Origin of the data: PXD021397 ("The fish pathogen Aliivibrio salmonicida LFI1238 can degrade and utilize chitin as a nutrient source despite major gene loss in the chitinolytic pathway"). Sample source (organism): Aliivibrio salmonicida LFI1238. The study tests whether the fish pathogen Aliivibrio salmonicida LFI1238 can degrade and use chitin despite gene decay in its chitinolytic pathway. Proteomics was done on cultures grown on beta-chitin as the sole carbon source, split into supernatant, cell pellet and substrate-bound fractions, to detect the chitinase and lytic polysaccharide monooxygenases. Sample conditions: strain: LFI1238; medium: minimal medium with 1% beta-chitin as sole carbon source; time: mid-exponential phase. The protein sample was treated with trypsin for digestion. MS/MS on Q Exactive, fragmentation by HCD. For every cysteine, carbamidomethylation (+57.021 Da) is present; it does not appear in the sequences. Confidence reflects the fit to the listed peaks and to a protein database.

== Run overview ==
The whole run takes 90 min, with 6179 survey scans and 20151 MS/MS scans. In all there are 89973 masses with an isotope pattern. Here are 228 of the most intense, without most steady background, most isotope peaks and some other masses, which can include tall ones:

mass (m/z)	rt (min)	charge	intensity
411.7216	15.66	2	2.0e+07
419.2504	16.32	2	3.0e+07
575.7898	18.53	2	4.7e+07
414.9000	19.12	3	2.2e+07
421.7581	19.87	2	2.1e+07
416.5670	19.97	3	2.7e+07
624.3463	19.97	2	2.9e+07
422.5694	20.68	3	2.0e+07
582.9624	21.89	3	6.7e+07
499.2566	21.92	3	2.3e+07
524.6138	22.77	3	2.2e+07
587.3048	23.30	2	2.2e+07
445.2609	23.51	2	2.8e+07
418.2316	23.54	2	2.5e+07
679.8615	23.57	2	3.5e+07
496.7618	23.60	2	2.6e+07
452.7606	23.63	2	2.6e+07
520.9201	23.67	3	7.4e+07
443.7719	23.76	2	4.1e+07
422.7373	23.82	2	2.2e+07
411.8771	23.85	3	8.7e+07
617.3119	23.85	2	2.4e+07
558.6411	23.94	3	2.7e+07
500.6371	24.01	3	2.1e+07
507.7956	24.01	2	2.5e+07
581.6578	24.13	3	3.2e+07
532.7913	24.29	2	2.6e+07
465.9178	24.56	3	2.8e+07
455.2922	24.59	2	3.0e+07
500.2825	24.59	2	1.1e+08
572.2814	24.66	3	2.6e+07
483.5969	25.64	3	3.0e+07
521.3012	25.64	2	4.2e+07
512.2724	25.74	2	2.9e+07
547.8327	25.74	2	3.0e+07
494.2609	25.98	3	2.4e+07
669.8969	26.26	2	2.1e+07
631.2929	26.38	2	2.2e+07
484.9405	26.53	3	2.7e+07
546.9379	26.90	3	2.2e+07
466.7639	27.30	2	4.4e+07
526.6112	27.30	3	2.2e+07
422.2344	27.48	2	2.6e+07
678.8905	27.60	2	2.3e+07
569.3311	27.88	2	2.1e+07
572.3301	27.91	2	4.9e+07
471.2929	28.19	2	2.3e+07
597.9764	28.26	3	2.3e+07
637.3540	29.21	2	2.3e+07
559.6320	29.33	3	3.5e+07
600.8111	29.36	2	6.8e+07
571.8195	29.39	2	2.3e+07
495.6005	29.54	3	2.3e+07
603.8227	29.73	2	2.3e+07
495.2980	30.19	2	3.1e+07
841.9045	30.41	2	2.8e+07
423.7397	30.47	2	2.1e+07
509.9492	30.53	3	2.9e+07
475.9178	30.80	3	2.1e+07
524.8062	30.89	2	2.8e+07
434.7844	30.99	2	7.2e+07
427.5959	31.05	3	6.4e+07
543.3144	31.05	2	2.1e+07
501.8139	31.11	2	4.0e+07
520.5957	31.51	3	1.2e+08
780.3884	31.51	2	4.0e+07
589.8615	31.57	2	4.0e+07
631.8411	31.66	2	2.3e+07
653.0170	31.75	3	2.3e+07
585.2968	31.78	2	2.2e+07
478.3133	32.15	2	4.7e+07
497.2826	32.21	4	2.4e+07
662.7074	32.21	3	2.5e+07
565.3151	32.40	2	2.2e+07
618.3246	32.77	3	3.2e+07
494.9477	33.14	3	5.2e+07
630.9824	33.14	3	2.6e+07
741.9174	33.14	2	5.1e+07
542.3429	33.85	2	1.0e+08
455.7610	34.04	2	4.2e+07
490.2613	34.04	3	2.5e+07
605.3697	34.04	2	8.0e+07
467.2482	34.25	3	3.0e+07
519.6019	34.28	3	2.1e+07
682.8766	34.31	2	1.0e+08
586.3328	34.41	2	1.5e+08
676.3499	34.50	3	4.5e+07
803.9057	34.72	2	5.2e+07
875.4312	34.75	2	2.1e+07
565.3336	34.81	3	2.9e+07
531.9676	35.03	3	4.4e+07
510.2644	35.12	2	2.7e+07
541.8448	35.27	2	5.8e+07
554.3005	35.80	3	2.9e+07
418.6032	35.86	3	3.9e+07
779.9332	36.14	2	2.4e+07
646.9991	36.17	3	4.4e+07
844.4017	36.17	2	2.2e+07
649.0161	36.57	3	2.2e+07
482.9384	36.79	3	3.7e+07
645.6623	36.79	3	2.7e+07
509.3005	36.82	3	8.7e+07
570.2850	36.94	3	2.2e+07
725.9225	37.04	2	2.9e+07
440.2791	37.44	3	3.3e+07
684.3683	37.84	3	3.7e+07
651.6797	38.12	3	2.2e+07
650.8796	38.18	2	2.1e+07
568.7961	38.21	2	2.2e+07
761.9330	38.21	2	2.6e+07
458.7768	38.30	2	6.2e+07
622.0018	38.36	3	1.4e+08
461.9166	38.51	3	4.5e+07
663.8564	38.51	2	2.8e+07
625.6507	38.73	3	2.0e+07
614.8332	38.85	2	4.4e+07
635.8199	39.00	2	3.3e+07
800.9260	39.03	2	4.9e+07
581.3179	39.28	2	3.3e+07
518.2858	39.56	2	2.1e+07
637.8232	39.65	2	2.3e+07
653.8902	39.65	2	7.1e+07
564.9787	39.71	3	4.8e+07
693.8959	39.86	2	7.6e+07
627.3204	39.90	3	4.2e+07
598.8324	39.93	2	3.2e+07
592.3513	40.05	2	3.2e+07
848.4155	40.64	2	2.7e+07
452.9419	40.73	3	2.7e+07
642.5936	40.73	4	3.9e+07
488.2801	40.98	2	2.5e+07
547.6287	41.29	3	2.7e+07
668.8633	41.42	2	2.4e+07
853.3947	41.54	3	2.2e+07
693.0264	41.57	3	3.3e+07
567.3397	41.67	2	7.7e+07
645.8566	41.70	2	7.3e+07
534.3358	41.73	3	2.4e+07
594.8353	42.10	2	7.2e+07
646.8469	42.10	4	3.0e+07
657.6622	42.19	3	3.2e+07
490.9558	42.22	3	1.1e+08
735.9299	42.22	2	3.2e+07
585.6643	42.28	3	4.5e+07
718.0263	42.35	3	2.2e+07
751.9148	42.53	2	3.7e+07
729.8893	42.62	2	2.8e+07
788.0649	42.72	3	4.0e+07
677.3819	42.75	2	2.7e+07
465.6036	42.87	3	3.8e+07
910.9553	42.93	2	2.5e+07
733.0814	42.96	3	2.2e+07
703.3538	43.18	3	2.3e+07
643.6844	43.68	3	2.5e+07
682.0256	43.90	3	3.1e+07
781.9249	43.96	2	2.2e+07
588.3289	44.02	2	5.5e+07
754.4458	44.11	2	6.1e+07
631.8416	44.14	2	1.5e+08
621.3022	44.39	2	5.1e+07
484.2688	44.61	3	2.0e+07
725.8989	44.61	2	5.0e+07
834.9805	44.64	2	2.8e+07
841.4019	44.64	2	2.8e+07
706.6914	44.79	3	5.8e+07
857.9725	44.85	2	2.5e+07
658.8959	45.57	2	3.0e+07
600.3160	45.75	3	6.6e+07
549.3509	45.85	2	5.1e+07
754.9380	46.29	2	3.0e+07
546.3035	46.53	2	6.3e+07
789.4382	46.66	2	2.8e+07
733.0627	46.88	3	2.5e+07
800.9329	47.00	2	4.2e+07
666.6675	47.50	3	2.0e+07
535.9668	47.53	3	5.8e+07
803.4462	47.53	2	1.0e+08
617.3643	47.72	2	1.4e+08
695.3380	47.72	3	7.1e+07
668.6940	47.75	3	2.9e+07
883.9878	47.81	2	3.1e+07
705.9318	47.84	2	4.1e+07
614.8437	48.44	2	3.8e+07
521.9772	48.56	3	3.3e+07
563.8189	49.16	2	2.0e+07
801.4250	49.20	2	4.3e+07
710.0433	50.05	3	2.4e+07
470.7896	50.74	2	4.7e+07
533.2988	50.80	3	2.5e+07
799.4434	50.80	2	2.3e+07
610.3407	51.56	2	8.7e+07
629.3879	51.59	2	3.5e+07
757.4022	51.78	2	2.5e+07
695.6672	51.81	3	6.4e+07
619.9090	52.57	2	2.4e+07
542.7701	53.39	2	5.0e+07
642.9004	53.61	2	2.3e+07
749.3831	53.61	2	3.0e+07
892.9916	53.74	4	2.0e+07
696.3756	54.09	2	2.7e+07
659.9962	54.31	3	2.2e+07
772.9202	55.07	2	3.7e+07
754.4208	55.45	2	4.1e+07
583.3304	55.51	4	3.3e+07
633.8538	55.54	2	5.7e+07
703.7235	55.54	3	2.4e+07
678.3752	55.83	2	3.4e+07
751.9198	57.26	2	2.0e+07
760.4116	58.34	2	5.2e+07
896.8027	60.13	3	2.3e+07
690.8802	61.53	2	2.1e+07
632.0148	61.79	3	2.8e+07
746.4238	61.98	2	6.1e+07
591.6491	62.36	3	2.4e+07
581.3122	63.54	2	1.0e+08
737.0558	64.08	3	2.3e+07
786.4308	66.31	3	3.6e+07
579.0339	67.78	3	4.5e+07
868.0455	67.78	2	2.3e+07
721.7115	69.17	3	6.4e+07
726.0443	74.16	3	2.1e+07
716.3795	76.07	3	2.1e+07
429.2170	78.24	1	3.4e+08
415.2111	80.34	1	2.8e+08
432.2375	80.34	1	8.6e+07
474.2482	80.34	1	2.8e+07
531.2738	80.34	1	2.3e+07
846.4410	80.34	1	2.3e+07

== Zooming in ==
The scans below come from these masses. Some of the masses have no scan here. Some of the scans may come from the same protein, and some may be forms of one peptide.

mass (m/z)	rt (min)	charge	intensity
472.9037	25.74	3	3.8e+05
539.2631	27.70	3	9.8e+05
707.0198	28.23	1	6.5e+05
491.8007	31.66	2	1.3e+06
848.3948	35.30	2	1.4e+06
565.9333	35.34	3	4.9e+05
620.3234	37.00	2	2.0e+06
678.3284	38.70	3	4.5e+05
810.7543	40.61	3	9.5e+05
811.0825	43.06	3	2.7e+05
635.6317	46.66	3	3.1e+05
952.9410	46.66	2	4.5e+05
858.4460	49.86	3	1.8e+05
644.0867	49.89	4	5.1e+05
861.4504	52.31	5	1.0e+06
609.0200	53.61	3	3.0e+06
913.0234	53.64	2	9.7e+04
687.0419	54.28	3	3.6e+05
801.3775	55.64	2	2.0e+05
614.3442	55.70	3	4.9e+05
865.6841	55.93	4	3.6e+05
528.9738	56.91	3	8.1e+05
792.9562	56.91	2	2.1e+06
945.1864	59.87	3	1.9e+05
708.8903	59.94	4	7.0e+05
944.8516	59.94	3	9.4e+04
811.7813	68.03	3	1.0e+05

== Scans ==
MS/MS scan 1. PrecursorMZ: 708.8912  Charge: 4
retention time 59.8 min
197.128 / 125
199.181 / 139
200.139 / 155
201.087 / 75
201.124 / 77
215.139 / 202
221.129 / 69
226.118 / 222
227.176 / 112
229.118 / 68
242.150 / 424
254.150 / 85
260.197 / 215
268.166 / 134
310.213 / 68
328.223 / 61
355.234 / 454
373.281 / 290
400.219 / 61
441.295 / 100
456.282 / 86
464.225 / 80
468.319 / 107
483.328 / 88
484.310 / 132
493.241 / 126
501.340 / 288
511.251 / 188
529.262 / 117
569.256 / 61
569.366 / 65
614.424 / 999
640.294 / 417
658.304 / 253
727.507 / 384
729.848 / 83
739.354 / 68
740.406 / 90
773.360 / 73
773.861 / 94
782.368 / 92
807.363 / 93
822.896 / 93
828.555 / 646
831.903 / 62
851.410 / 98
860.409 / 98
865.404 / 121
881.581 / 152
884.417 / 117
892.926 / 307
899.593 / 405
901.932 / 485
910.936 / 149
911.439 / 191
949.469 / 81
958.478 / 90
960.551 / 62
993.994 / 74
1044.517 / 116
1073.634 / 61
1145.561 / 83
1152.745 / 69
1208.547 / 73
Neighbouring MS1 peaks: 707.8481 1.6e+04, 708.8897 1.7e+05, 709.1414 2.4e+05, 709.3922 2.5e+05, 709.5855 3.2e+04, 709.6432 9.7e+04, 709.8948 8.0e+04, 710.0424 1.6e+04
Annotated peaks:
260.197 y2 +LK
373.281 y3 +L
501.340 y4 +Q
614.424 y5 +L
727.507 y6 +I
828.555 y7 +T
899.593 y8 +A
201.087 b2 +EA
400.219 b4 +AK
529.262 b5 +E
658.304 b6 +E
782.368 b14(2+)
831.903 b15(2+) +V
860.409 b16(2+) +G
910.936 b17(2+) +T
483.328 y4-H2O
484.310 y4-NH3
881.581 y8-H2O
441.295 y8-H2O(2+)
1152.745 y11-H2O
511.251 b5-H2O
640.294 b6-H2O
865.404 b8-H2O
1208.547 b11-H2O
729.848 b13-H2O(2+)
773.360 b14-H2O(2+)
773.861 b14-NH3(2+)
822.896 b15-H2O(2+)
851.410 b16-H2O(2+)
901.932 b17-H2O(2+)
958.478 b18-H2O(2+)
993.994 b19-H2O(2+)
1044.517 b20-H2O(2+)
197.128 internal TI-H2O
199.181 internal IL-CO
200.139 internal AK
201.124 internal LD-CO
215.139 internal TI
226.118 internal PQ
227.176 internal IL
229.118 internal LD
242.150 internal QL
310.213 internal TIL-H2O
328.223 internal TIL
355.234 internal ILQ
456.282 internal TILQ
468.319 internal ILQL
569.256 internal PQLDD
911.439 b17(2+) isotope
Best hit: EAAKEEPQLDDLHSVGTIATILQLLK
ID confidence: confident, 99%
Other candidates: none
Protein: Lon protease (lon, B6EHK6)

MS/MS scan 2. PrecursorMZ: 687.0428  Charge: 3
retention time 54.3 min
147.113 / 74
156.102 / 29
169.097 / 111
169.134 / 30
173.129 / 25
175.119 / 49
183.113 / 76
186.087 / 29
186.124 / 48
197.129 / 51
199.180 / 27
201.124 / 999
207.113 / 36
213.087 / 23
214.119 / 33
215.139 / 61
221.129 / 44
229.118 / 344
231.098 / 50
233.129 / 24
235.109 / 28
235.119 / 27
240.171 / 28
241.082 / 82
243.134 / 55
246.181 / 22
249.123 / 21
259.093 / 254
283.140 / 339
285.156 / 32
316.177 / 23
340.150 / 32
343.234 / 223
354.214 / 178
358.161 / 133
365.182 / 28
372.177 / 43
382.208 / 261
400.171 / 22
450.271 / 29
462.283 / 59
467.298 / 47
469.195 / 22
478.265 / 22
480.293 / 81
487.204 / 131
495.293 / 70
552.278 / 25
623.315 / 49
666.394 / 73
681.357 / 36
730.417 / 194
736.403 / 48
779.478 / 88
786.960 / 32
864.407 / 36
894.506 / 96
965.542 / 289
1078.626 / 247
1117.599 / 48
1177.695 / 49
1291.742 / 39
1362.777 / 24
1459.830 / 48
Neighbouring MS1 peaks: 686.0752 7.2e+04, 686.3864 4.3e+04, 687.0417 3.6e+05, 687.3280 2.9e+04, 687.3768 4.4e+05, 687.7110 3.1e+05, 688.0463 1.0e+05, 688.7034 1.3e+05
Annotated peaks:
147.113 y1 +K
246.181 y2 +V
343.234 y3 +P
480.293 y4 +H
666.394 y6 +SV
779.478 y7 +L
894.506 y8 +D
965.542 y9 +A
1078.626 y10 +I
1177.695 y11 +V
1291.742 y12 +N
1362.777 y13 +A
1459.830 y14 +P
730.417 y14(2+)
786.960 y15(2+) +I
229.118 b2 +DL
358.161 b3 +E
487.204 b4 +E
462.283 y4-H2O
340.150 b3-H2O
469.195 b4-H2O
864.407 b8-H2O
201.124 a2
169.097 internal PA
169.134 internal PV-CO
186.087 internal AN
186.124 internal NV-CO
197.129 internal PV
214.119 internal NV
215.139 internal LE-CO
231.098 internal EE-CO
235.119 internal HP
241.082 internal EE-H2O
243.134 internal LE
259.093 internal EE
283.140 internal PAN
285.156 internal ANV
372.177 internal LEE
382.208 internal PANV
495.293 internal PANVI
Best hit: DLEEIPANVIADLSVHPVK
ID confidence: confident, 99%
Other candidates: none
Protein: Lon protease (lon, B6EHK6)

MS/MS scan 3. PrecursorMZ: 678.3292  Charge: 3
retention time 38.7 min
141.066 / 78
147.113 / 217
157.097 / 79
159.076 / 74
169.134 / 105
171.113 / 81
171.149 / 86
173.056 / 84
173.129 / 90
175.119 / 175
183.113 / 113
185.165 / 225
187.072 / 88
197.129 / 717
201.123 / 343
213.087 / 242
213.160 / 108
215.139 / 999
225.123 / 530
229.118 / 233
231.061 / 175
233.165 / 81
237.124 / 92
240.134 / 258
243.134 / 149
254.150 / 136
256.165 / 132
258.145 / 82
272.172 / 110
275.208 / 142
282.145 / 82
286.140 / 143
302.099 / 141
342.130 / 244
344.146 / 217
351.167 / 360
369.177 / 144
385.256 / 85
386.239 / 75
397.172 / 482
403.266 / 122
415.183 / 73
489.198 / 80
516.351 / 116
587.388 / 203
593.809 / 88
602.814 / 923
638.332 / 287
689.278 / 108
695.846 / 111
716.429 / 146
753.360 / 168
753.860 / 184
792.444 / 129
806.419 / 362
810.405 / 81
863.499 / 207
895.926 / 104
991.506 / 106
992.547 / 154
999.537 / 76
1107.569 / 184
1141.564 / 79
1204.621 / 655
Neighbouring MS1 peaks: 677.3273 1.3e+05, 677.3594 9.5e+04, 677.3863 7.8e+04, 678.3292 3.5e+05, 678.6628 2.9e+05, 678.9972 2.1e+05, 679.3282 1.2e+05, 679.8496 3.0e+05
Annotated peaks:
147.113 y1 +K
275.208 y2 +K
403.266 y3 +Q
516.351 y4 +L
587.388 y5 +A
716.429 y6 +E
863.499 y7 +F
992.547 y8 +E
1107.569 y9 +D
1204.621 y10 +P
602.814 y10(2+)
638.332 y11(2+) +A
695.846 y12(2+) +D
753.360 y13(2+) +D
895.926 y16(2+) +GDL
243.134 b2 +EL
415.183 b4 +GD
385.256 y3-H2O
386.239 y3-NH3
593.809 y10-H2O(2+)
225.123 b2-H2O
282.145 b3-H2O
397.172 b4-H2O
215.139 a2
159.076 internal DA-CO
171.113 internal LG
173.056 internal GD
187.072 internal DA
201.123 internal DL-CO
213.087 internal PD
229.118 internal DL
231.061 internal DD
286.140 internal LGD
302.099 internal DDA
342.130 internal PDE
344.146 internal DLD
489.198 internal PDEF
689.278 internal PDEFEA
753.860 y13(2+) isotope
Best hit: ELGDLDDAPDEFEALQKK
ID confidence: confident, 99%
Other candidates: none
Protein: Lon protease (lon, B6EHK6)

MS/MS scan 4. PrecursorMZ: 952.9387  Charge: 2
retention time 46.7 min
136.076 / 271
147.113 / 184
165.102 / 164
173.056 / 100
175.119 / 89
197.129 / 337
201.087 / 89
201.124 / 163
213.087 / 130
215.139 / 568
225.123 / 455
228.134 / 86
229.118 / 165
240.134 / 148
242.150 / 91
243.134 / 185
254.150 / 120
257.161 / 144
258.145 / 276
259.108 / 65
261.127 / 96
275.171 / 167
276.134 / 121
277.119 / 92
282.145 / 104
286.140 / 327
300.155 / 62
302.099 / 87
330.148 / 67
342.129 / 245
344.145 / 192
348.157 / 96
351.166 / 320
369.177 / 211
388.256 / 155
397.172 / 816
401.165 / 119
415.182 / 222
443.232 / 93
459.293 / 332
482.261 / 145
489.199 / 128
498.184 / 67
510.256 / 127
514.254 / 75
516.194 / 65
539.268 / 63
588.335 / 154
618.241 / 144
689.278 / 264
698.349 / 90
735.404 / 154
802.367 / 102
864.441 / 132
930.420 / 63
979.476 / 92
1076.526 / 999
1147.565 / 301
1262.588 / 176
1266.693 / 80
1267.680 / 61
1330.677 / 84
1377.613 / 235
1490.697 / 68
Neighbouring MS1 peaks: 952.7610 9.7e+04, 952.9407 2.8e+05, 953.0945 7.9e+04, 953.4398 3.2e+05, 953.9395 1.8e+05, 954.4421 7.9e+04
Against scan 3, the neutral mass is about 128.10 Da lighter. Shared peaks include scan 3's b2, b4 and y1. Moved by the same mass: scan 3's y3 to 275.171 (y2 here), y4 to 388.256 (y3 here), y5 to 459.293 (y4 here), y6 to 588.335 (y5 here), y7 to 735.404 (y6 here).
Annotated peaks:
147.113 y1 +K
275.171 y2 +Q
388.256 y3 +L
459.293 y4 +A
588.335 y5 +E
735.404 y6 +F
864.441 y7 +E
979.476 y8 +D
1076.526 y9 +P
1147.565 y10 +A
1262.588 y11 +D
1377.613 y12 +D
1490.697 y13 +L
243.134 b2 +EL
300.155 b3 +G
415.182 b4 +D
257.161 y2-H2O
258.145 y2-NH3
225.123 b2-H2O
282.145 b3-H2O
397.172 b4-H2O
510.256 b5-H2O
215.139 a2
173.056 internal GD
201.087 internal EA
201.124 internal DL-CO
213.087 internal PD
229.118 internal DL
242.150 internal LQ
259.108 internal EF-H2O
277.119 internal EF
286.140 internal LGD
302.099 internal DDA
330.148 internal FEA-H2O
342.129 internal PDE
344.145 internal DLD
348.157 internal FEA
401.165 internal GDLD
489.199 internal PDEF
618.241 internal PDEFE
689.278 internal PDEFEA
Best hit: ELGDLDDAPDEFEALQK
ID confidence: confident, 99%
Other candidates: none
Protein: Lon protease (lon, B6EHK6)

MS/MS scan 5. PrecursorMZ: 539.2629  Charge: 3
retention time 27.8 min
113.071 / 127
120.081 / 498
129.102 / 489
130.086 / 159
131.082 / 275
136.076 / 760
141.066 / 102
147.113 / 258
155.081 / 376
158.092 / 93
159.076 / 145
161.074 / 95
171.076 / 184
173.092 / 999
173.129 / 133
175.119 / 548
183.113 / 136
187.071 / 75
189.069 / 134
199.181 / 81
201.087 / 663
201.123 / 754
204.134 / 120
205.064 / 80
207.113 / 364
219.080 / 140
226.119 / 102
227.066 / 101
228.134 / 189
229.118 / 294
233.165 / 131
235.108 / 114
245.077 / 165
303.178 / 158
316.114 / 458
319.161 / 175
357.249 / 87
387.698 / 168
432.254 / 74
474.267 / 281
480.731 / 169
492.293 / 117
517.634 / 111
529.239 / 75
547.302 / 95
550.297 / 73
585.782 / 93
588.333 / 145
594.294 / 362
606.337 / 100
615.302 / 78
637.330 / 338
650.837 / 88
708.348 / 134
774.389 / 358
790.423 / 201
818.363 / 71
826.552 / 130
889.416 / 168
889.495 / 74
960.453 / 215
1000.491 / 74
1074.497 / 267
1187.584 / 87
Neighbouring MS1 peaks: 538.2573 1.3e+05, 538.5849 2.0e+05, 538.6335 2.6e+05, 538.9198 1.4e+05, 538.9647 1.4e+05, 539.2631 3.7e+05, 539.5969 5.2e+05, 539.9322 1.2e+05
Annotated peaks:
175.119 y1 +R
474.267 y4 +GLE
637.330 y5 +Y
774.389 y6 +H
387.698 y6(2+)
889.416 y7 +D
960.453 y8 +A
480.731 y8(2+)
1074.497 y9 +N
1187.584 y10 +L
594.294 y10(2+)
650.837 y11(2+) +I
708.348 y12(2+) +D
201.087 b2 +AE
316.114 b3 +D
158.092 y1-NH3
529.239 y9-NH3(2+)
585.782 y10-NH3(2+)
173.092 a2
159.076 internal AD-CO
187.071 internal AD
201.123 internal DI-CO
227.066 internal ED-H2O
228.134 internal LN
229.118 internal DI
245.077 internal ED
136.076 imm. Y
Best hit: AEDILNADHYGLER
ID confidence: confident, 99%
Other candidates: none
Protein: Lon protease (lon, B6EHK6)

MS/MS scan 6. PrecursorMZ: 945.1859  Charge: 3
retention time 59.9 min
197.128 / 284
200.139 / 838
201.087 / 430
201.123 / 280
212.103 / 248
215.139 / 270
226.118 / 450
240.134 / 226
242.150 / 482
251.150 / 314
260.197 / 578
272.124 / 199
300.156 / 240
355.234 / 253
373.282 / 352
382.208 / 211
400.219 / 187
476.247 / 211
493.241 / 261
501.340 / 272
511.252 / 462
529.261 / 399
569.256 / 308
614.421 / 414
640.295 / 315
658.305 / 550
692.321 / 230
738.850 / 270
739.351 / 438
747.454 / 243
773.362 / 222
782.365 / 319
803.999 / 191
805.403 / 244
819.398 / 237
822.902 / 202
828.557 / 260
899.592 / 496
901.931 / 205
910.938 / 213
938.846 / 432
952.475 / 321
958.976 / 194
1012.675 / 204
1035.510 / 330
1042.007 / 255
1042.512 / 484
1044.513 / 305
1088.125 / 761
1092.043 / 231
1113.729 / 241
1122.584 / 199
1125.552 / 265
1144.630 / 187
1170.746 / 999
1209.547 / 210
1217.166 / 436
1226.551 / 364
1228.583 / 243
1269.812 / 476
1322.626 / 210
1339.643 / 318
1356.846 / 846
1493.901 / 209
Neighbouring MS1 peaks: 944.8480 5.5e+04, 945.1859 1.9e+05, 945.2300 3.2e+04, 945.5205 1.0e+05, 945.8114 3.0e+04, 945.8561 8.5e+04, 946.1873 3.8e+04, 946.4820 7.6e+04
Annotated peaks:
260.197 y2 +LK
373.282 y3 +L
501.340 y4 +Q
614.421 y5 +L
828.557 y7 +TI
899.592 y8 +A
1012.675 y9 +I
1113.729 y10 +T
1170.746 y11 +G
1269.812 y12 +V
1356.846 y13 +S
1493.901 y14 +H
747.454 y14(2+)
803.999 y15(2+) +L
1088.125 y20(2+)
1217.166 y22(2+) +EE
201.087 b2 +EA
272.124 b3 +A
400.219 b4 +K
529.261 b5 +E
658.305 b6 +E
1226.551 b11
1339.643 b12 +L
738.850 b13(2+) +H
782.365 b14(2+) +S
910.938 b17(2+) +VGT
382.208 b4-H2O
511.252 b5-H2O
640.295 b6-H2O
773.362 b14-H2O(2+)
822.902 b15-H2O(2+)
901.931 b17-H2O(2+)
1044.513 b20-H2O(2+)
938.846 p-H2O(3+)
197.128 internal TI-H2O
200.139 internal AK
215.139 internal TI
226.118 internal PQ
242.150 internal QL
251.150 internal LH
355.234 internal ILQ
569.256 internal PQLDD
739.351 b13(2+) isotope
Best hit: EAAKEEPQLDDLHSVGTIATILQLLK selected as M+1
ID confidence: confident, 99%
Other candidates: none
Protein: Lon protease (lon, B6EHK6)

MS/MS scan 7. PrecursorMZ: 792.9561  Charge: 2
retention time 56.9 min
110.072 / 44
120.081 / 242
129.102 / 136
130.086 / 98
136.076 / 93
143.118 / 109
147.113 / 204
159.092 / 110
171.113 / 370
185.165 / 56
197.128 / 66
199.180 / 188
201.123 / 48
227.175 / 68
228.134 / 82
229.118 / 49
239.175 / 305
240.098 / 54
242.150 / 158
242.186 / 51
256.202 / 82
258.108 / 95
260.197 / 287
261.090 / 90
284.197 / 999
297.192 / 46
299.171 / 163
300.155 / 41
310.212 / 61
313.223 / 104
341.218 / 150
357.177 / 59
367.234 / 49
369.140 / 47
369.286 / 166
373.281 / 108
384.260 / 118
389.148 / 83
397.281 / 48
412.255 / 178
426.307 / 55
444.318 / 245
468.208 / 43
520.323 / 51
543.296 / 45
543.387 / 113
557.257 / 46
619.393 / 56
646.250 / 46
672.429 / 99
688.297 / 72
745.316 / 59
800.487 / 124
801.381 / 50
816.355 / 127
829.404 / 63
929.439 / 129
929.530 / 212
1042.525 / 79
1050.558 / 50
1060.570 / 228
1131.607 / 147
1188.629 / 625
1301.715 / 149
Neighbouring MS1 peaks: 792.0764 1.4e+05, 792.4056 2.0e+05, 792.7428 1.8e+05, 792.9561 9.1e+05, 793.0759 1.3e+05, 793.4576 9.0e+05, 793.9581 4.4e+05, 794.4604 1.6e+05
Annotated peaks:
147.113 y1 +K
260.197 y2 +L
373.281 y3 +I
444.318 y4 +A
543.387 y5 +V
672.429 y6 +E
800.487 y7 +Q
929.530 y8 +E
1060.570 y9 +M
1131.607 y10 +A
1188.629 y11 +G
1301.715 y12 +I
171.113 b2 +IG
284.197 b3 +I
397.281 b4 +I
1042.525 b10
129.102 y1-H2O
130.086 y1-NH3
242.186 y2-H2O
426.307 y4-H2O
143.118 a2
256.202 a3
369.286 a4
199.180 internal II-CO
201.123 internal EV-CO
227.175 internal II
229.118 internal EV
240.098 internal EQ-H2O
242.150 internal IGA
258.108 internal EQ
261.090 internal ME
300.155 internal EVA
341.218 internal GIIG
357.177 internal QEV
389.148 internal MEQ
Best hit: IGIIGAMEQEVAILK
ID confidence: confident, 99%
Other candidates: none
Protein: 5'-methylthioadenosine/S-adenosylhomocysteine nucleosidase (mtnN, B6EKZ7)

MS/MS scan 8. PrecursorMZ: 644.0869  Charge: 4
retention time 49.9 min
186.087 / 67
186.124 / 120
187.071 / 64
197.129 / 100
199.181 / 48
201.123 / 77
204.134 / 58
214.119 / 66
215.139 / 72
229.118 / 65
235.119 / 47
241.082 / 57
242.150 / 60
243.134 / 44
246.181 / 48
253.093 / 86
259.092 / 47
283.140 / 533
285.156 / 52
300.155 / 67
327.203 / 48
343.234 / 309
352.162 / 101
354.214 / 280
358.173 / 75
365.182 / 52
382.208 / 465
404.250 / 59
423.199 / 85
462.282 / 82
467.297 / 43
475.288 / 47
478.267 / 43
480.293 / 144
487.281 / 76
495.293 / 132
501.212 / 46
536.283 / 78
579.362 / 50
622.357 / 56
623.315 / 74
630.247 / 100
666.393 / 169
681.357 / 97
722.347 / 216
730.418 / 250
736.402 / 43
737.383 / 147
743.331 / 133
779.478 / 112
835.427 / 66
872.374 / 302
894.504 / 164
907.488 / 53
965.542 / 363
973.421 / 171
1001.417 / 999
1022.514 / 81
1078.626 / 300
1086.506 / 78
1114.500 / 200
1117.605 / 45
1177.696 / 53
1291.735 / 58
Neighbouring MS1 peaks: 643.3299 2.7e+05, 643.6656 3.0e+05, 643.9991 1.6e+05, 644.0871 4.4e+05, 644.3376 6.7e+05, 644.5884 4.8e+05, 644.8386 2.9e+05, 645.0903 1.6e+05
Compared with scan 2, this peptide measures about 514.21 Da heavier. Shared peaks include that scan's y6, y7, y8, y9, y10, y11, y12 and y14(2+). Moved by the same mass: scan 2's b2 to 743.331 (b6 here), b3 to 872.374 (b7 here), b4 to 1001.417 (b8 here).
Annotated peaks:
246.181 y2 +VK
343.234 y3 +P
480.293 y4 +H
579.362 y5 +V
666.393 y6 +S
779.478 y7 +L
894.504 y8 +D
965.542 y9 +A
1078.626 y10 +I
1177.696 y11 +V
1291.735 y12 +N
730.418 y14(2+) +PA
487.281 y14(3+)
630.247 b5
743.331 b6 +L
872.374 b7 +E
1001.417 b8 +E
501.212 b8(2+)
1114.500 b9 +I
462.282 y4-H2O
907.488 y17-NH3(2+)
973.421 a8
1086.506 a9
186.087 internal AN
186.124 internal NV-CO
187.071 internal AD
197.129 internal PV
201.123 internal LS
214.119 internal NV
215.139 internal LE-CO
229.118 internal DL
235.119 internal HP
241.082 internal EE-H2O
243.134 internal LE
259.092 internal EE
283.140 internal PAN
285.156 internal ANV
300.155 internal IAD
327.203 internal NVI
382.208 internal PANV
495.293 internal PANVI
Best hit: DNERDLEEIPANVIADLSVHPVK
ID confidence: confident, 99%
Other candidates: none
Protein: Lon protease (lon, B6EHK6)
Probable co-eluting peptide: DHVALGELADGLDFASAVK, 3+, precursor 643.33. Ions: b2 253.093, b3 352.162, y4 404.250, b4 423.199, y5 475.288, b5 536.283, y6 622.357, b7 722.347, y7 737.383, b8 835.427, y10 1022.514

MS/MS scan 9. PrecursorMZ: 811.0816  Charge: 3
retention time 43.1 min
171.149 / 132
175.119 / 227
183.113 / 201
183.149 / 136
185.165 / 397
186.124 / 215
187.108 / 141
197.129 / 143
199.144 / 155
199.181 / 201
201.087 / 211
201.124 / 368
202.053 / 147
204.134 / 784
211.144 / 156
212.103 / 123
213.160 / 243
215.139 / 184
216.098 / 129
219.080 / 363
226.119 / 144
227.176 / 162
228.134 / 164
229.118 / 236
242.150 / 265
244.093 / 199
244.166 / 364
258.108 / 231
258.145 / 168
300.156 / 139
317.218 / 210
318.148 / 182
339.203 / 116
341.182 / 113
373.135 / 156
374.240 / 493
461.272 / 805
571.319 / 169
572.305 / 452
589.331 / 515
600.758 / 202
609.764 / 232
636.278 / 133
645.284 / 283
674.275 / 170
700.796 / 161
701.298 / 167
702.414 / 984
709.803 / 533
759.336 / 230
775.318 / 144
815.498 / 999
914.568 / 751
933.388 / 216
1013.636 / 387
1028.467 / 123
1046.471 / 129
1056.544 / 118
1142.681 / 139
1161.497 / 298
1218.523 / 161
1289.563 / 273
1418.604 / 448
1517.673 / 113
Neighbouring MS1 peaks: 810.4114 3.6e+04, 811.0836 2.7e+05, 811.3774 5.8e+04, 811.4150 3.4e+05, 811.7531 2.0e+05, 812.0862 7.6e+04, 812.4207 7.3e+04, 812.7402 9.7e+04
Annotated peaks:
204.134 y2 +GK
317.218 y3 +I
374.240 y4 +G
461.272 y5 +S
589.331 y6 +Q
702.414 y7 +L
815.498 y8 +L
914.568 y9 +V
1013.636 y10 +V
1142.681 y11 +E
674.275 b6
775.318 b7 +T
933.388 b9 +GT
1046.471 b10 +L
1161.497 b11 +N(deam)
1218.523 b12 +G
609.764 b12(2+)
1289.563 b13 +A
645.284 b13(2+)
1418.604 b14 +E
709.803 b14(2+)
1517.673 b15 +V
759.336 b15(2+)
186.124 y2-H2O
187.108 y2-NH3
571.319 y6-H2O
572.305 y6-NH3
1028.467 b10-H2O
600.758 b12-H2O(2+)
636.278 b13-H2O(2+)
700.796 b14-H2O(2+)
701.298 b14-NH3(2+)
171.149 internal VV-CO
185.165 internal VL-CO
197.129 internal TL-H2O
199.144 internal VV
199.181 internal LL-CO
201.087 internal AE
201.124 internal LN(deam)-CO
213.160 internal VL
215.139 internal TL
216.098 internal QS
227.176 internal LL
228.134 internal GIG
229.118 internal LN(deam)
242.150 internal LQ
244.093 internal N(deam)GA
258.108 internal GAE
258.145 internal SGI
300.156 internal AEV
373.135 internal N(deam)GAE
Best hit: AGCTFHTGTLN(deam)GAEVVLLQSGIGK
ID confidence: confident, 98%
Other candidates: none
Protein: 5'-methylthioadenosine/S-adenosylhomocysteine nucleosidase (mtnN, B6EKZ7)

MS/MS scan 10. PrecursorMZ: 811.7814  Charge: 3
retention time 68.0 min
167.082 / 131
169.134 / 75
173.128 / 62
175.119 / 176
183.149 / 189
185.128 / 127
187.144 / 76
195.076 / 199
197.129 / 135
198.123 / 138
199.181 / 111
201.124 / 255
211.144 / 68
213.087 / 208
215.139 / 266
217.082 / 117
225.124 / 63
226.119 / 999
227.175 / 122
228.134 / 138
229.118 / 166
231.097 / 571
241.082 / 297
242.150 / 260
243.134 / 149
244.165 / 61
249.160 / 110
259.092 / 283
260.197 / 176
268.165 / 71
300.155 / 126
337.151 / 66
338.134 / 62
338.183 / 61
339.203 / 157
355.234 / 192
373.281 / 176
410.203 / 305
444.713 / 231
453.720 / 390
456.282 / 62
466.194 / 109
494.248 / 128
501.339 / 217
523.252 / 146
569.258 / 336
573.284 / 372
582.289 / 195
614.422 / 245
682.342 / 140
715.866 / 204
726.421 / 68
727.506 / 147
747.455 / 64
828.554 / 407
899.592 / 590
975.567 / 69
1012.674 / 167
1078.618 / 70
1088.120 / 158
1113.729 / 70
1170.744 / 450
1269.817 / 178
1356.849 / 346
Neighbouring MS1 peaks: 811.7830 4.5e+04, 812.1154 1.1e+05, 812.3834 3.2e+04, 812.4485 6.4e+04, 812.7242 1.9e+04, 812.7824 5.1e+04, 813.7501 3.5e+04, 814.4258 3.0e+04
Against scan 1, this peptide measures about 399.21 Da lighter. Shared peaks include scan 1's y2, y3, y4, y5, y6, y7 and y8. Moved by the same mass: scan 1's b6 to 259.092 (b2 here).
Annotated peaks:
260.197 y2 +LK
373.281 y3 +L
187.144 y3(2+)
501.339 y4 +Q
614.422 y5 +L
727.506 y6 +I
828.554 y7 +T
899.592 y8 +A
1012.674 y9 +I
1113.729 y10 +T
1170.744 y11 +G
1269.817 y12 +V
1356.849 y13 +S
747.455 y14(2+) +H
975.567 y18(2+)
1088.120 y20(2+) +PQ
259.092 b2 +EE
241.082 b2-H2O
338.134 b3-H2O
466.194 b4-H2O
231.097 a2
338.183 internal LHS
339.203 internal PQL
355.234 internal ILQ
456.282 internal TILQ
569.258 internal PQLDD
682.342 internal PQLDDL
Best hit: EEPQLDDLHSVGTIATILQLLK
ID confidence: confident, 99%
Other candidates: none
Protein: Lon protease (lon, B6EHK6)

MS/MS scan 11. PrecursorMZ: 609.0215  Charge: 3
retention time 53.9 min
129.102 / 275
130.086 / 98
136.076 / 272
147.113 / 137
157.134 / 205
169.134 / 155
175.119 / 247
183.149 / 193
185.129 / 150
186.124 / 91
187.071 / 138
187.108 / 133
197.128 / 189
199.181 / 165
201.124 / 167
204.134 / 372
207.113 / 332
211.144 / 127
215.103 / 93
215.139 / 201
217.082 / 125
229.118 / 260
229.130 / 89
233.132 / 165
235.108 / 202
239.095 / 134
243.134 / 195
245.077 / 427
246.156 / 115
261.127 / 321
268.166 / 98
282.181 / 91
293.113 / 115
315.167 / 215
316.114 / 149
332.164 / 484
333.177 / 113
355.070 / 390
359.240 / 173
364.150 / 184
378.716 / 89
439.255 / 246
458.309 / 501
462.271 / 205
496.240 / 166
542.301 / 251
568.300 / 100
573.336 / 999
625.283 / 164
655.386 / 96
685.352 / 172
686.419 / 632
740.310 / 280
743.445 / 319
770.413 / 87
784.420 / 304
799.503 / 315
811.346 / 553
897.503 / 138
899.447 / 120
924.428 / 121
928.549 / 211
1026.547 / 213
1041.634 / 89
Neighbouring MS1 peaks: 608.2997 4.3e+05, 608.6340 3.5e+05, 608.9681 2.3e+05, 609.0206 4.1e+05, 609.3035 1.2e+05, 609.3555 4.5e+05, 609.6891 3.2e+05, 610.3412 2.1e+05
Annotated peaks:
175.119 y1 +R
246.156 y2 +A
359.240 y3 +I
458.309 y4 +V
573.336 y5 +D
686.419 y6 +I
799.503 y7 +L
928.549 y8 +E
1041.634 y9 +L
185.129 b2 +LA
685.352 b6
784.420 b7 +V
897.503 b8 +L
1026.547 b9 +E
229.130 y2-NH3
157.134 a2
315.167 internal ADK
Best hit: LADKQEVLELIDVIAR
ID confidence: confident, 99%
Other candidates: none
Protein: Lon protease (lon, B6EHK6)
Probable co-eluting peptide: M(ox)IAPILDEIADEYEGK, 3+, precursor 608.30. Ions: y1 147.113, y2 204.134, b2 261.127, b3 332.164, y3 333.177, y4 496.240, b5 542.301, y5 625.283, b6 655.386, y6 740.310, b7 770.413, y7 811.346, y8 924.428

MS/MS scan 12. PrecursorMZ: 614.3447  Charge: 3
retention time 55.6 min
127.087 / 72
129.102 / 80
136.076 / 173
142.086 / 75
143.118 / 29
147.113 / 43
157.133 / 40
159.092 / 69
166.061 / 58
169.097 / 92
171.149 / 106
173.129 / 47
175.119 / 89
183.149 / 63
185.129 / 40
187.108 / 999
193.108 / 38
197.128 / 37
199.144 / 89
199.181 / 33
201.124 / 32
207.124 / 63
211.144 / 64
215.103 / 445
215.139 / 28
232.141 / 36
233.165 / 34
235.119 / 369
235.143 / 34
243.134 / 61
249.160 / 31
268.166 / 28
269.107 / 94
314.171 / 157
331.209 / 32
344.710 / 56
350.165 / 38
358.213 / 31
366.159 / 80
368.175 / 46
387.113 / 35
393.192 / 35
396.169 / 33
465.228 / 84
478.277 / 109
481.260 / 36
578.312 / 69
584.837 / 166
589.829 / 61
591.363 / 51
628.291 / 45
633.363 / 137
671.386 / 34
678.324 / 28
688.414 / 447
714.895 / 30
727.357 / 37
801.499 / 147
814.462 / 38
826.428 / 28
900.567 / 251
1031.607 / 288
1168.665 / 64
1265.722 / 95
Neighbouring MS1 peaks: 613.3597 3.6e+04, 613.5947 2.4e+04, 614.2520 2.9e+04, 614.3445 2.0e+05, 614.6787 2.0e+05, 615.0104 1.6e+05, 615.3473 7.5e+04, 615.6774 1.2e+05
Annotated peaks:
175.119 y1 +R
232.141 y2 +G
331.209 y3 +V
478.277 y4 +F
591.363 y5 +L
688.414 y6 +P
344.710 y6(2+)
801.499 y7 +I
900.567 y8 +V
1031.607 y9 +M
1168.665 y10 +H
584.837 y10(2+)
1265.722 y11 +P
633.363 y11(2+)
714.895 y12(2+) +Y
215.103 b2 +DV
314.171 b3 +V
671.386 y6-NH3
187.108 a2
171.149 internal VV-CO
183.149 internal IP-CO
199.144 internal VV
207.124 internal PH-CO
211.144 internal IP
235.119 internal PH
269.107 internal HM
358.213 internal PLF
366.159 internal PHM
368.175 internal HMV
465.228 internal PHMV
481.260 internal HMVI
578.312 internal PHMVI
136.076 imm. Y
Best hit: DVVVYPHMVIPLFVGR
ID confidence: confident, 99%
Other candidates: none
Protein: Lon protease (lon, B6EHK6)

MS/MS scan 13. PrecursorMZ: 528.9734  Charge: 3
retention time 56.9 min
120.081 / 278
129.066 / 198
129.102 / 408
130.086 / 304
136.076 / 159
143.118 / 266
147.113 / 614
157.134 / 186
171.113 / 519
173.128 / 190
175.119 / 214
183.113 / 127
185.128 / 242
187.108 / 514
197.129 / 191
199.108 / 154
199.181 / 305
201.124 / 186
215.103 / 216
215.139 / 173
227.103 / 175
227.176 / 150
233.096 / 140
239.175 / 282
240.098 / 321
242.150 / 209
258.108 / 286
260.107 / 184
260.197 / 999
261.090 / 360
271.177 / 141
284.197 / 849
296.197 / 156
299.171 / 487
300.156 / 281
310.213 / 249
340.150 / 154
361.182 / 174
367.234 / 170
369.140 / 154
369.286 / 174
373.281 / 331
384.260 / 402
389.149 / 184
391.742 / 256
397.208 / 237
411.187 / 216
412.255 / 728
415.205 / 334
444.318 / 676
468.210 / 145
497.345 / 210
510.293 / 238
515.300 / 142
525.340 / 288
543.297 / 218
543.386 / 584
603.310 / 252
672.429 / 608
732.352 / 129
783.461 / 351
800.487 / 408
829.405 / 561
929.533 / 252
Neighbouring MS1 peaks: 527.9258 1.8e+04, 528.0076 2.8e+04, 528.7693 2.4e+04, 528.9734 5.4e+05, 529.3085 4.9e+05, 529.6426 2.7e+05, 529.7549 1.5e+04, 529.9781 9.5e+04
Same neutral mass as scan 7, at another charge and at about the same time. The peaks in common include that scan's y1, y2, y3, y4, y5, y6, y7 and y8.
Annotated peaks:
147.113 y1 +K
260.197 y2 +L
373.281 y3 +I
444.318 y4 +A
543.386 y5 +V
672.429 y6 +E
800.487 y7 +Q
929.533 y8 +E
171.113 b2 +IG
284.197 b3 +I
525.340 b6 +IGA
129.102 y1-H2O
130.086 y1-NH3
783.461 y7-NH3
391.742 y7-H2O(2+)
143.118 a2
497.345 a6
242.150 internal IGA
260.107 internal GAM
300.156 internal EVA
389.149 internal MEQ
Best hit: IGIIGAMEQEVAILK
ID confidence: confident, 99%
Other candidates: none
Protein: 5'-methylthioadenosine/S-adenosylhomocysteine nucleosidase (mtnN, B6EKZ7)

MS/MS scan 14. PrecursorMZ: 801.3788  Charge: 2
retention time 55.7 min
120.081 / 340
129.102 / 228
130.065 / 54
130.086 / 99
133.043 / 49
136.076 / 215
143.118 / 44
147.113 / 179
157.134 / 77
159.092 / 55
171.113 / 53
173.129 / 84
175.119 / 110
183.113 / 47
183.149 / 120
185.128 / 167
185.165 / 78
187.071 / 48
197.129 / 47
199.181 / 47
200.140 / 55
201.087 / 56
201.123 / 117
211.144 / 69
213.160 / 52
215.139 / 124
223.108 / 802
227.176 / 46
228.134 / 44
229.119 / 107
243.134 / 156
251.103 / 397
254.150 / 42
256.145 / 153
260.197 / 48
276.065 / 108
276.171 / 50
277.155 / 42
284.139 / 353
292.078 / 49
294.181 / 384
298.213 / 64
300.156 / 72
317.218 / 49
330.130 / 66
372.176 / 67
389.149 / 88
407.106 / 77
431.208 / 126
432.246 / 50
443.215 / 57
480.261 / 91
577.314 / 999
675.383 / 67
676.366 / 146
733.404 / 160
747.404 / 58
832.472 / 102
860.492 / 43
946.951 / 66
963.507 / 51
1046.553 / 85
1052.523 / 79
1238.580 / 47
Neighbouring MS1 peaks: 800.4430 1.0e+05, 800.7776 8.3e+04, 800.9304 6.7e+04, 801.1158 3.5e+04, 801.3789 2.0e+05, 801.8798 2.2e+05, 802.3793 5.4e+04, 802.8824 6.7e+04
Annotated peaks:
147.113 y1 +K
294.181 y2 +F
480.261 y3 +W
577.314 y4 +P
733.404 y6 +GV
832.472 y7 +V
963.507 y8 +M
1238.580 y10 +DC
251.103 b2 +SY
129.102 y1-H2O
130.086 y1-NH3
276.171 y2-H2O
277.155 y2-NH3
223.108 a2
197.129 internal VP
201.123 internal ID-CO
229.119 internal ID
254.150 internal GVP
256.145 internal PW-CO
276.065 internal DC
284.139 internal PW
292.078 internal CM
389.149 internal IDC
407.106 internal DCM
431.208 internal PWF
120.081 imm. F
133.043 imm. C(cam)
136.076 imm. Y
159.092 imm. W
Best hit: SYIDCMVGVPWFK
ID confidence: confident, 99%
Other candidates: none
Protein: Lon protease (lon, B6EHK6)

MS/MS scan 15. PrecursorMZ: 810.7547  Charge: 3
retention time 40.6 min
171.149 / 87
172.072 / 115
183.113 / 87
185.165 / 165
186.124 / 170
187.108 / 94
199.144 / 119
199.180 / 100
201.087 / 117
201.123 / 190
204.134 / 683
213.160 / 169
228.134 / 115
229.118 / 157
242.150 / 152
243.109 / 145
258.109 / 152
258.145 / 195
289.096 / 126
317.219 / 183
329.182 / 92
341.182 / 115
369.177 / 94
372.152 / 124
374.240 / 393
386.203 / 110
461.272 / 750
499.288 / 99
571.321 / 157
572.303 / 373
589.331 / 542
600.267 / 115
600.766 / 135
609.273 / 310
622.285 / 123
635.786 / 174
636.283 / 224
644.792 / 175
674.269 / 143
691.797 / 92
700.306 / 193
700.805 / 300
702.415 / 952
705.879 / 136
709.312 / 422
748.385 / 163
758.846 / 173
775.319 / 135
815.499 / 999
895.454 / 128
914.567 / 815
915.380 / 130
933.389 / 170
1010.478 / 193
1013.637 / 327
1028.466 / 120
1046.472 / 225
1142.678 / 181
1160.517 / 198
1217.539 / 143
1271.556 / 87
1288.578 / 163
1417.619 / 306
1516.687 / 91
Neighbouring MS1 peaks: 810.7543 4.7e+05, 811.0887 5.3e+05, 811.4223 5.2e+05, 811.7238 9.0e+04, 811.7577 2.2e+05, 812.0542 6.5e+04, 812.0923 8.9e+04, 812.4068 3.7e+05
Against scan 9, the neutral mass is about 0.98 Da lighter. Shared peaks include scan 9's y4, y5, y6, y7, y8, y9, y10 and y11. Moved by the same mass, divided by the ion's charge: scan 9's b11 to 1160.517, b12 to 1217.539, b12(2+) to 609.273, b13 to 1288.578, b13(2+) to 644.792.
Annotated peaks:
204.134 y2 +GK
317.219 y3 +I
374.240 y4 +G
461.272 y5 +S
589.331 y6 +Q
702.415 y7 +L
815.499 y8 +L
914.567 y9 +V
1013.637 y10 +V
1142.678 y11 +E
289.096 b3 +AGC
674.269 b6 +TFH
775.319 b7 +T
933.389 b9 +GT
1046.472 b10 +L
1160.517 b11 +N
1217.539 b12 +G
609.273 b12(2+)
1288.578 b13 +A
644.792 b13(2+)
1417.619 b14 +E
709.312 b14(2+)
1516.687 b15 +V
758.846 b15(2+)
186.124 y2-H2O
187.108 y2-NH3
571.321 y6-H2O
572.303 y6-NH3
915.380 b9-H2O
1028.466 b10-H2O
600.267 b12-H2O(2+)
1271.556 b13-NH3
635.786 b13-H2O(2+)
636.283 b13-NH3(2+)
700.306 b14-H2O(2+)
700.805 b14-NH3(2+)
171.149 internal VV-CO
172.072 internal NG
185.165 internal VL-CO
199.144 internal VV
201.087 internal AE
201.123 internal EV-CO
213.160 internal VL
228.134 internal LN
229.118 internal EV
242.150 internal LQ
243.109 internal NGA
258.109 internal GAE
258.145 internal SGI
329.182 internal TLN
372.152 internal NGAE
386.203 internal GTLN
600.766 b12-H2O(2+) isotope
Best hit: AGCTFHTGTLNGAEVVLLQSGIGK
ID confidence: confident, 99%
Other candidates: none
Protein: 5'-methylthioadenosine/S-adenosylhomocysteine nucleosidase (mtnN, B6EKZ7)

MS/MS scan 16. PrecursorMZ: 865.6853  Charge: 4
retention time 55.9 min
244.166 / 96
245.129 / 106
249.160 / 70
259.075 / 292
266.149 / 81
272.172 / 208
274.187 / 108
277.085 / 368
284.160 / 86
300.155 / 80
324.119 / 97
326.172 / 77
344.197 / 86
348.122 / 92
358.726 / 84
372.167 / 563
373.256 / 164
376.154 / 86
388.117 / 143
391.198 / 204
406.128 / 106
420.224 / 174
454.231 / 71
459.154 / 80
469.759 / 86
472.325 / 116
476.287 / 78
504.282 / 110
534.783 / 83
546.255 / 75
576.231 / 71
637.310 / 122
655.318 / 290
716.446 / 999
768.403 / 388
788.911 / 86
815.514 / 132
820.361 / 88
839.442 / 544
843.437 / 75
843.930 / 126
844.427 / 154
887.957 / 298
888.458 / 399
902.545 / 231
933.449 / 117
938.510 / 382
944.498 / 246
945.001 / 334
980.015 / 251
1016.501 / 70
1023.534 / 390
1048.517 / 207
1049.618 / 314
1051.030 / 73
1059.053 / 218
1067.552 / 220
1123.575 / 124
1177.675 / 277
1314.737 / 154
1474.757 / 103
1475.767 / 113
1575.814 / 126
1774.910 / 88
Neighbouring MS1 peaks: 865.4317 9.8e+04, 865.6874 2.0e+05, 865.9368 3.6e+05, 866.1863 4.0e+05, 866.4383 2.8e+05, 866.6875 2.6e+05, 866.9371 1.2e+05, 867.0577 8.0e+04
Annotated peaks:
274.187 y2 +VR
373.256 y3 +V
472.325 y4 +V
716.446 y6 +PF
358.726 y6(2+)
815.514 y7 +V
902.545 y8 +S
1049.618 y9 +F
1177.675 y10 +Q
1314.737 y11 +H
1474.757 y12 +C
1575.814 y13 +T
1774.910 y15 +AQ
887.957 y15(2+)
944.498 y16(2+) +I
980.015 y17(2+) +A
1023.534 y18(2+) +S
1059.053 y19(2+) +A
1123.575 y20(2+) +E
372.167 b3 +SHF
655.318 b6 +PSV
768.403 b7 +I
839.442 b8 +A
420.224 b8(2+)
938.510 b9 +V
469.759 b9(2+)
1067.552 b10 +E
843.437 y14-H2O(2+)
843.930 y14-NH3(2+)
637.310 b6-H2O
245.129 internal FP
259.075 internal EM(ox)-H2O
266.149 internal PSV-H2O
277.085 internal EM(ox)
284.160 internal PSV
300.155 internal AVE
344.197 internal VPF
348.122 internal M(ox)EA
376.154 internal VEM(ox)
388.117 internal EM(ox)E-H2O
406.128 internal EM(ox)E
844.427 y14-NH3(2+) isotope
888.458 y15(2+) isotope
945.001 y16(2+) isotope
1475.767 y12 isotope
Best hit: SHFPSVIAVEM(ox)EASAIAQTCHQFSVPFVVVR
ID confidence: confident, 99%
Other candidates: none
Protein: 5'-methylthioadenosine/S-adenosylhomocysteine nucleosidase (mtnN, B6EKZ7)

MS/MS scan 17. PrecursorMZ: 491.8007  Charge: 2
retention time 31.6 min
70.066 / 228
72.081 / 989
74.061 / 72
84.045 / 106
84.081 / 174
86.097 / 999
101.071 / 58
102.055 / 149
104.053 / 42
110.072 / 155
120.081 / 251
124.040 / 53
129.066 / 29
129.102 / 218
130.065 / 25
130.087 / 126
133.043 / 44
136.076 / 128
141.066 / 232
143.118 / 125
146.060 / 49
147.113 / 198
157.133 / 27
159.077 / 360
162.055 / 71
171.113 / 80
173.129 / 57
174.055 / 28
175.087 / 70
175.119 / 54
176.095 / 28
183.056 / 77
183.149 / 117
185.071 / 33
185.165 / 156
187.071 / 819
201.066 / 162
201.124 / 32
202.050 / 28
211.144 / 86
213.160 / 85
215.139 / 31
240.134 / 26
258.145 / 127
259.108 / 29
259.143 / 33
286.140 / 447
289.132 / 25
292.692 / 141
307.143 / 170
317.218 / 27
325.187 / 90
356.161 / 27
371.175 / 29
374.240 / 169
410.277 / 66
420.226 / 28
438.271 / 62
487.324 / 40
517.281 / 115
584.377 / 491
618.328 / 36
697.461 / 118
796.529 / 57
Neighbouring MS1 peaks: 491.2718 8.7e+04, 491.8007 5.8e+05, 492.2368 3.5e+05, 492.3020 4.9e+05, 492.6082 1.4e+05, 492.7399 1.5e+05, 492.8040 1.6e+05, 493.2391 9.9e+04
Annotated peaks:
147.113 y1 +K
317.218 y3 +GL
374.240 y4 +G
487.324 y5 +I
584.377 y6 +P
292.692 y6(2+)
697.461 y7 +L
796.529 y8 +V
187.071 b2 +GE
286.140 b3 +V
129.102 y1-H2O
130.087 y1-NH3
159.077 a2
258.145 a3
143.118 internal IG-CO
171.113 internal IG
183.149 internal LP-CO
185.165 internal VL-CO
211.144 internal LP
213.160 internal VL
325.187 internal PIGG
438.271 internal PIGGL
70.066 imm. P
72.081 imm. V
84.045 imm. E-H2O
84.081 imm. K-NH3
86.097 imm. L/I
102.055 imm. E
Best hit: GEVLPIGGLK
ID confidence: confident, 99%
Other candidates: none
Protein: Lon protease (lon, B6EHK6)

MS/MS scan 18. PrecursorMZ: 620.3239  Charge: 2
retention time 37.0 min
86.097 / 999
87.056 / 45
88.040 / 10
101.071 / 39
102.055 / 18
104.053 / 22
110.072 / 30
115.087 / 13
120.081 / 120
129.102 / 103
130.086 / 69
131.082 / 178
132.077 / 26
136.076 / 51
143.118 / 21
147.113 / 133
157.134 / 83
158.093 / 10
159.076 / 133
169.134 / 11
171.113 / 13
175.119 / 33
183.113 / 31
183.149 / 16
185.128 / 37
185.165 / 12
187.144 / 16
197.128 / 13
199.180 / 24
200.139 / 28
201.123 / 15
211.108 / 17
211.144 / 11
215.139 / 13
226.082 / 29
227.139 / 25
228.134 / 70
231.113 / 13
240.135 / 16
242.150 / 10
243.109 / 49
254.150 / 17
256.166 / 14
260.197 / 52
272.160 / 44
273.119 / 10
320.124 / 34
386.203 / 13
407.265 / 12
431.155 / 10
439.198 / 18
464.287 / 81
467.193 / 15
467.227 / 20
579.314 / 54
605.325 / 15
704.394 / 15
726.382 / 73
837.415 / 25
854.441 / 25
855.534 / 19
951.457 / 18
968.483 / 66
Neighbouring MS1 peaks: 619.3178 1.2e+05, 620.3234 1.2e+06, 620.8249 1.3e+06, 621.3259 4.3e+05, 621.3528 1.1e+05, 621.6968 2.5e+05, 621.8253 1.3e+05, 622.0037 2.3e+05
Annotated peaks:
147.113 y1 +K
260.197 y2 +I
407.265 y3 +F
464.287 y4 +G
579.314 y5 +D
726.382 y6 +F
854.441 y7 +Q
968.483 y8 +N
159.076 b2 +SA
272.160 b3 +I
386.203 b4 +N
129.102 y1-H2O
130.086 y1-NH3
837.415 y7-NH3
951.457 y8-NH3
254.150 b3-H2O
131.082 a2
157.134 internal AI-CO
185.128 internal AI
200.139 internal IN-CO
228.134 internal IN
243.109 internal NQ
320.124 internal FDG
467.193 internal FDGF
86.097 imm. L/I
87.056 imm. N
88.040 imm. D
101.071 imm. Q
120.081 imm. F
Best hit: SAINQFDGFIK
ID confidence: confident, 99%
Other candidates: none
Protein: Lon protease (lon, B6EHK6)

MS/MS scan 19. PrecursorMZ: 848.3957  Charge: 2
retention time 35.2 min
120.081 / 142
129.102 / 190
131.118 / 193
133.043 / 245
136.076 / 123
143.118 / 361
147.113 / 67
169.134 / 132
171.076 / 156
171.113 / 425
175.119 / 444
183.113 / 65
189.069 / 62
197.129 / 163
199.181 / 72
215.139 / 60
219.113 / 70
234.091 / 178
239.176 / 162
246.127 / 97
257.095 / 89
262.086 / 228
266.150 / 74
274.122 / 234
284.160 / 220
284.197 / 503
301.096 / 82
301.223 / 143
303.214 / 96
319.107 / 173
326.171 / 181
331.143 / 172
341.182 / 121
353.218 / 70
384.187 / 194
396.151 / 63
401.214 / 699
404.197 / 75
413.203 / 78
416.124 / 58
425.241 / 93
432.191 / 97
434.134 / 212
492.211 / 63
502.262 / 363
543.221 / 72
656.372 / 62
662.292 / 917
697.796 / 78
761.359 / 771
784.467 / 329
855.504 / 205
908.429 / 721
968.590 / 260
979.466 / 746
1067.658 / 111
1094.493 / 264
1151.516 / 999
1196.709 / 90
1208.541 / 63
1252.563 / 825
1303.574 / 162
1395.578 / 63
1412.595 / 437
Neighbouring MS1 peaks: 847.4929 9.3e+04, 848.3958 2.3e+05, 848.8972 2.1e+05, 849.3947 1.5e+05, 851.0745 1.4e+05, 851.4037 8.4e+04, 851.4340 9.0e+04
Annotated peaks:
175.119 y1 +R
401.214 y3 +PE
502.262 y4 +T
662.292 y5 +C
761.359 y6 +V
908.429 y7 +F
979.466 y8 +A
1094.493 y9 +D
1151.516 y10 +G
1252.563 y11 +T
1412.595 y12 +C
171.113 b2 +GL
284.197 b3 +I
384.187 y3-NH3
1395.578 y12-NH3
697.796 y12-H2O(2+)
143.118 a2
219.113 internal AF
234.091 internal CT-CO
246.127 internal IC-CO
262.086 internal CT
274.122 internal IC
301.096 internal CTG-H2O
319.107 internal CTG
432.191 internal ICTG
434.134 internal CTGD
120.081 imm. F
133.043 imm. C(cam)
Best hit: GLICTGDAFVCTPER
ID confidence: confident, 99%
Other candidates: none
Protein: 5'-methylthioadenosine/S-adenosylhomocysteine nucleosidase (mtnN, B6EKZ7)
Probable co-eluting peptide: LTSPVEVIAPGVIDRK, 2+, precursor 847.50. Ions: y1 147.113, b2 215.139, y2 303.214, y7 784.467, y8 855.504, y9 968.590, y10 1067.658

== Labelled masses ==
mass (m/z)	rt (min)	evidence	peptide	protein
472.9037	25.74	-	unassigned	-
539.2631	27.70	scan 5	AEDILNADHYGLER	lon
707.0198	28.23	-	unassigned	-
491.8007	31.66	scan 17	GEVLPIGGLK	lon
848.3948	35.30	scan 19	GLICTGDAFVCTPER	mtnN
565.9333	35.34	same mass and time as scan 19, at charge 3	GLICTGDAFVCTPER	mtnN
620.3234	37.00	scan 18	SAINQFDGFIK	lon
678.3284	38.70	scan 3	ELGDLDDAPDEFEALQKK	lon
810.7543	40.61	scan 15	AGCTFHTGTLNGAEVVLLQSGIGK	mtnN
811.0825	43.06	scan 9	AGCTFHTGTLN(deam)GAEVVLLQSGIGK	mtnN
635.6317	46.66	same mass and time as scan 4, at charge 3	ELGDLDDAPDEFEALQK	lon
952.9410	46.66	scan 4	ELGDLDDAPDEFEALQK	lon
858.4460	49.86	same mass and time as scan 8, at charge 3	DNERDLEEIPANVIADLSVHPVK	lon
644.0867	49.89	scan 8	DNERDLEEIPANVIADLSVHPVK	lon
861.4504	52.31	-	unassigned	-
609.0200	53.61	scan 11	LADKQEVLELIDVIAR	lon
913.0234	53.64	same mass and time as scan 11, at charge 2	LADKQEVLELIDVIAR	lon
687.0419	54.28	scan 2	DLEEIPANVIADLSVHPVK	lon
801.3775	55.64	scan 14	SYIDCMVGVPWFK	lon
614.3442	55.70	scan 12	DVVVYPHMVIPLFVGR	lon
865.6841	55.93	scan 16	SHFPSVIAVEM(ox)EASAIAQTCHQFSVPFVVVR	mtnN
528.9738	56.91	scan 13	IGIIGAMEQEVAILK	mtnN
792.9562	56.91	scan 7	IGIIGAMEQEVAILK	mtnN
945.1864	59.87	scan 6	EAAKEEPQLDDLHSVGTIATILQLLK selected as M+1	lon
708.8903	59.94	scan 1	EAAKEEPQLDDLHSVGTIATILQLLK	lon
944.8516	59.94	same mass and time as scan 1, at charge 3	EAAKEEPQLDDLHSVGTIATILQLLK	lon
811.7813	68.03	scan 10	EEPQLDDLHSVGTIATILQLLK	lon

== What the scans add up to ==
- Scans 1, 2, 3, 4, 5, 6, 8, 10, 11, 12, 14, 17 and 18: 12 peptides of Lon protease (lon, B6EHK6). These scans cover residues 18-33, 57-82, 132-142, 176-191, 239-256, 292-304, 315-328, 710-719 and 738-760 of its 787 residues.
- Scans 7, 9, 13, 15, 16 and 19: 4 peptides of 5'-methylthioadenosine/S-adenosylhomocysteine nucleosidase (mtnN, B6EKZ7). These scans cover residues 3-17, 29-52, 144-158 and 164-194 of its 231 residues.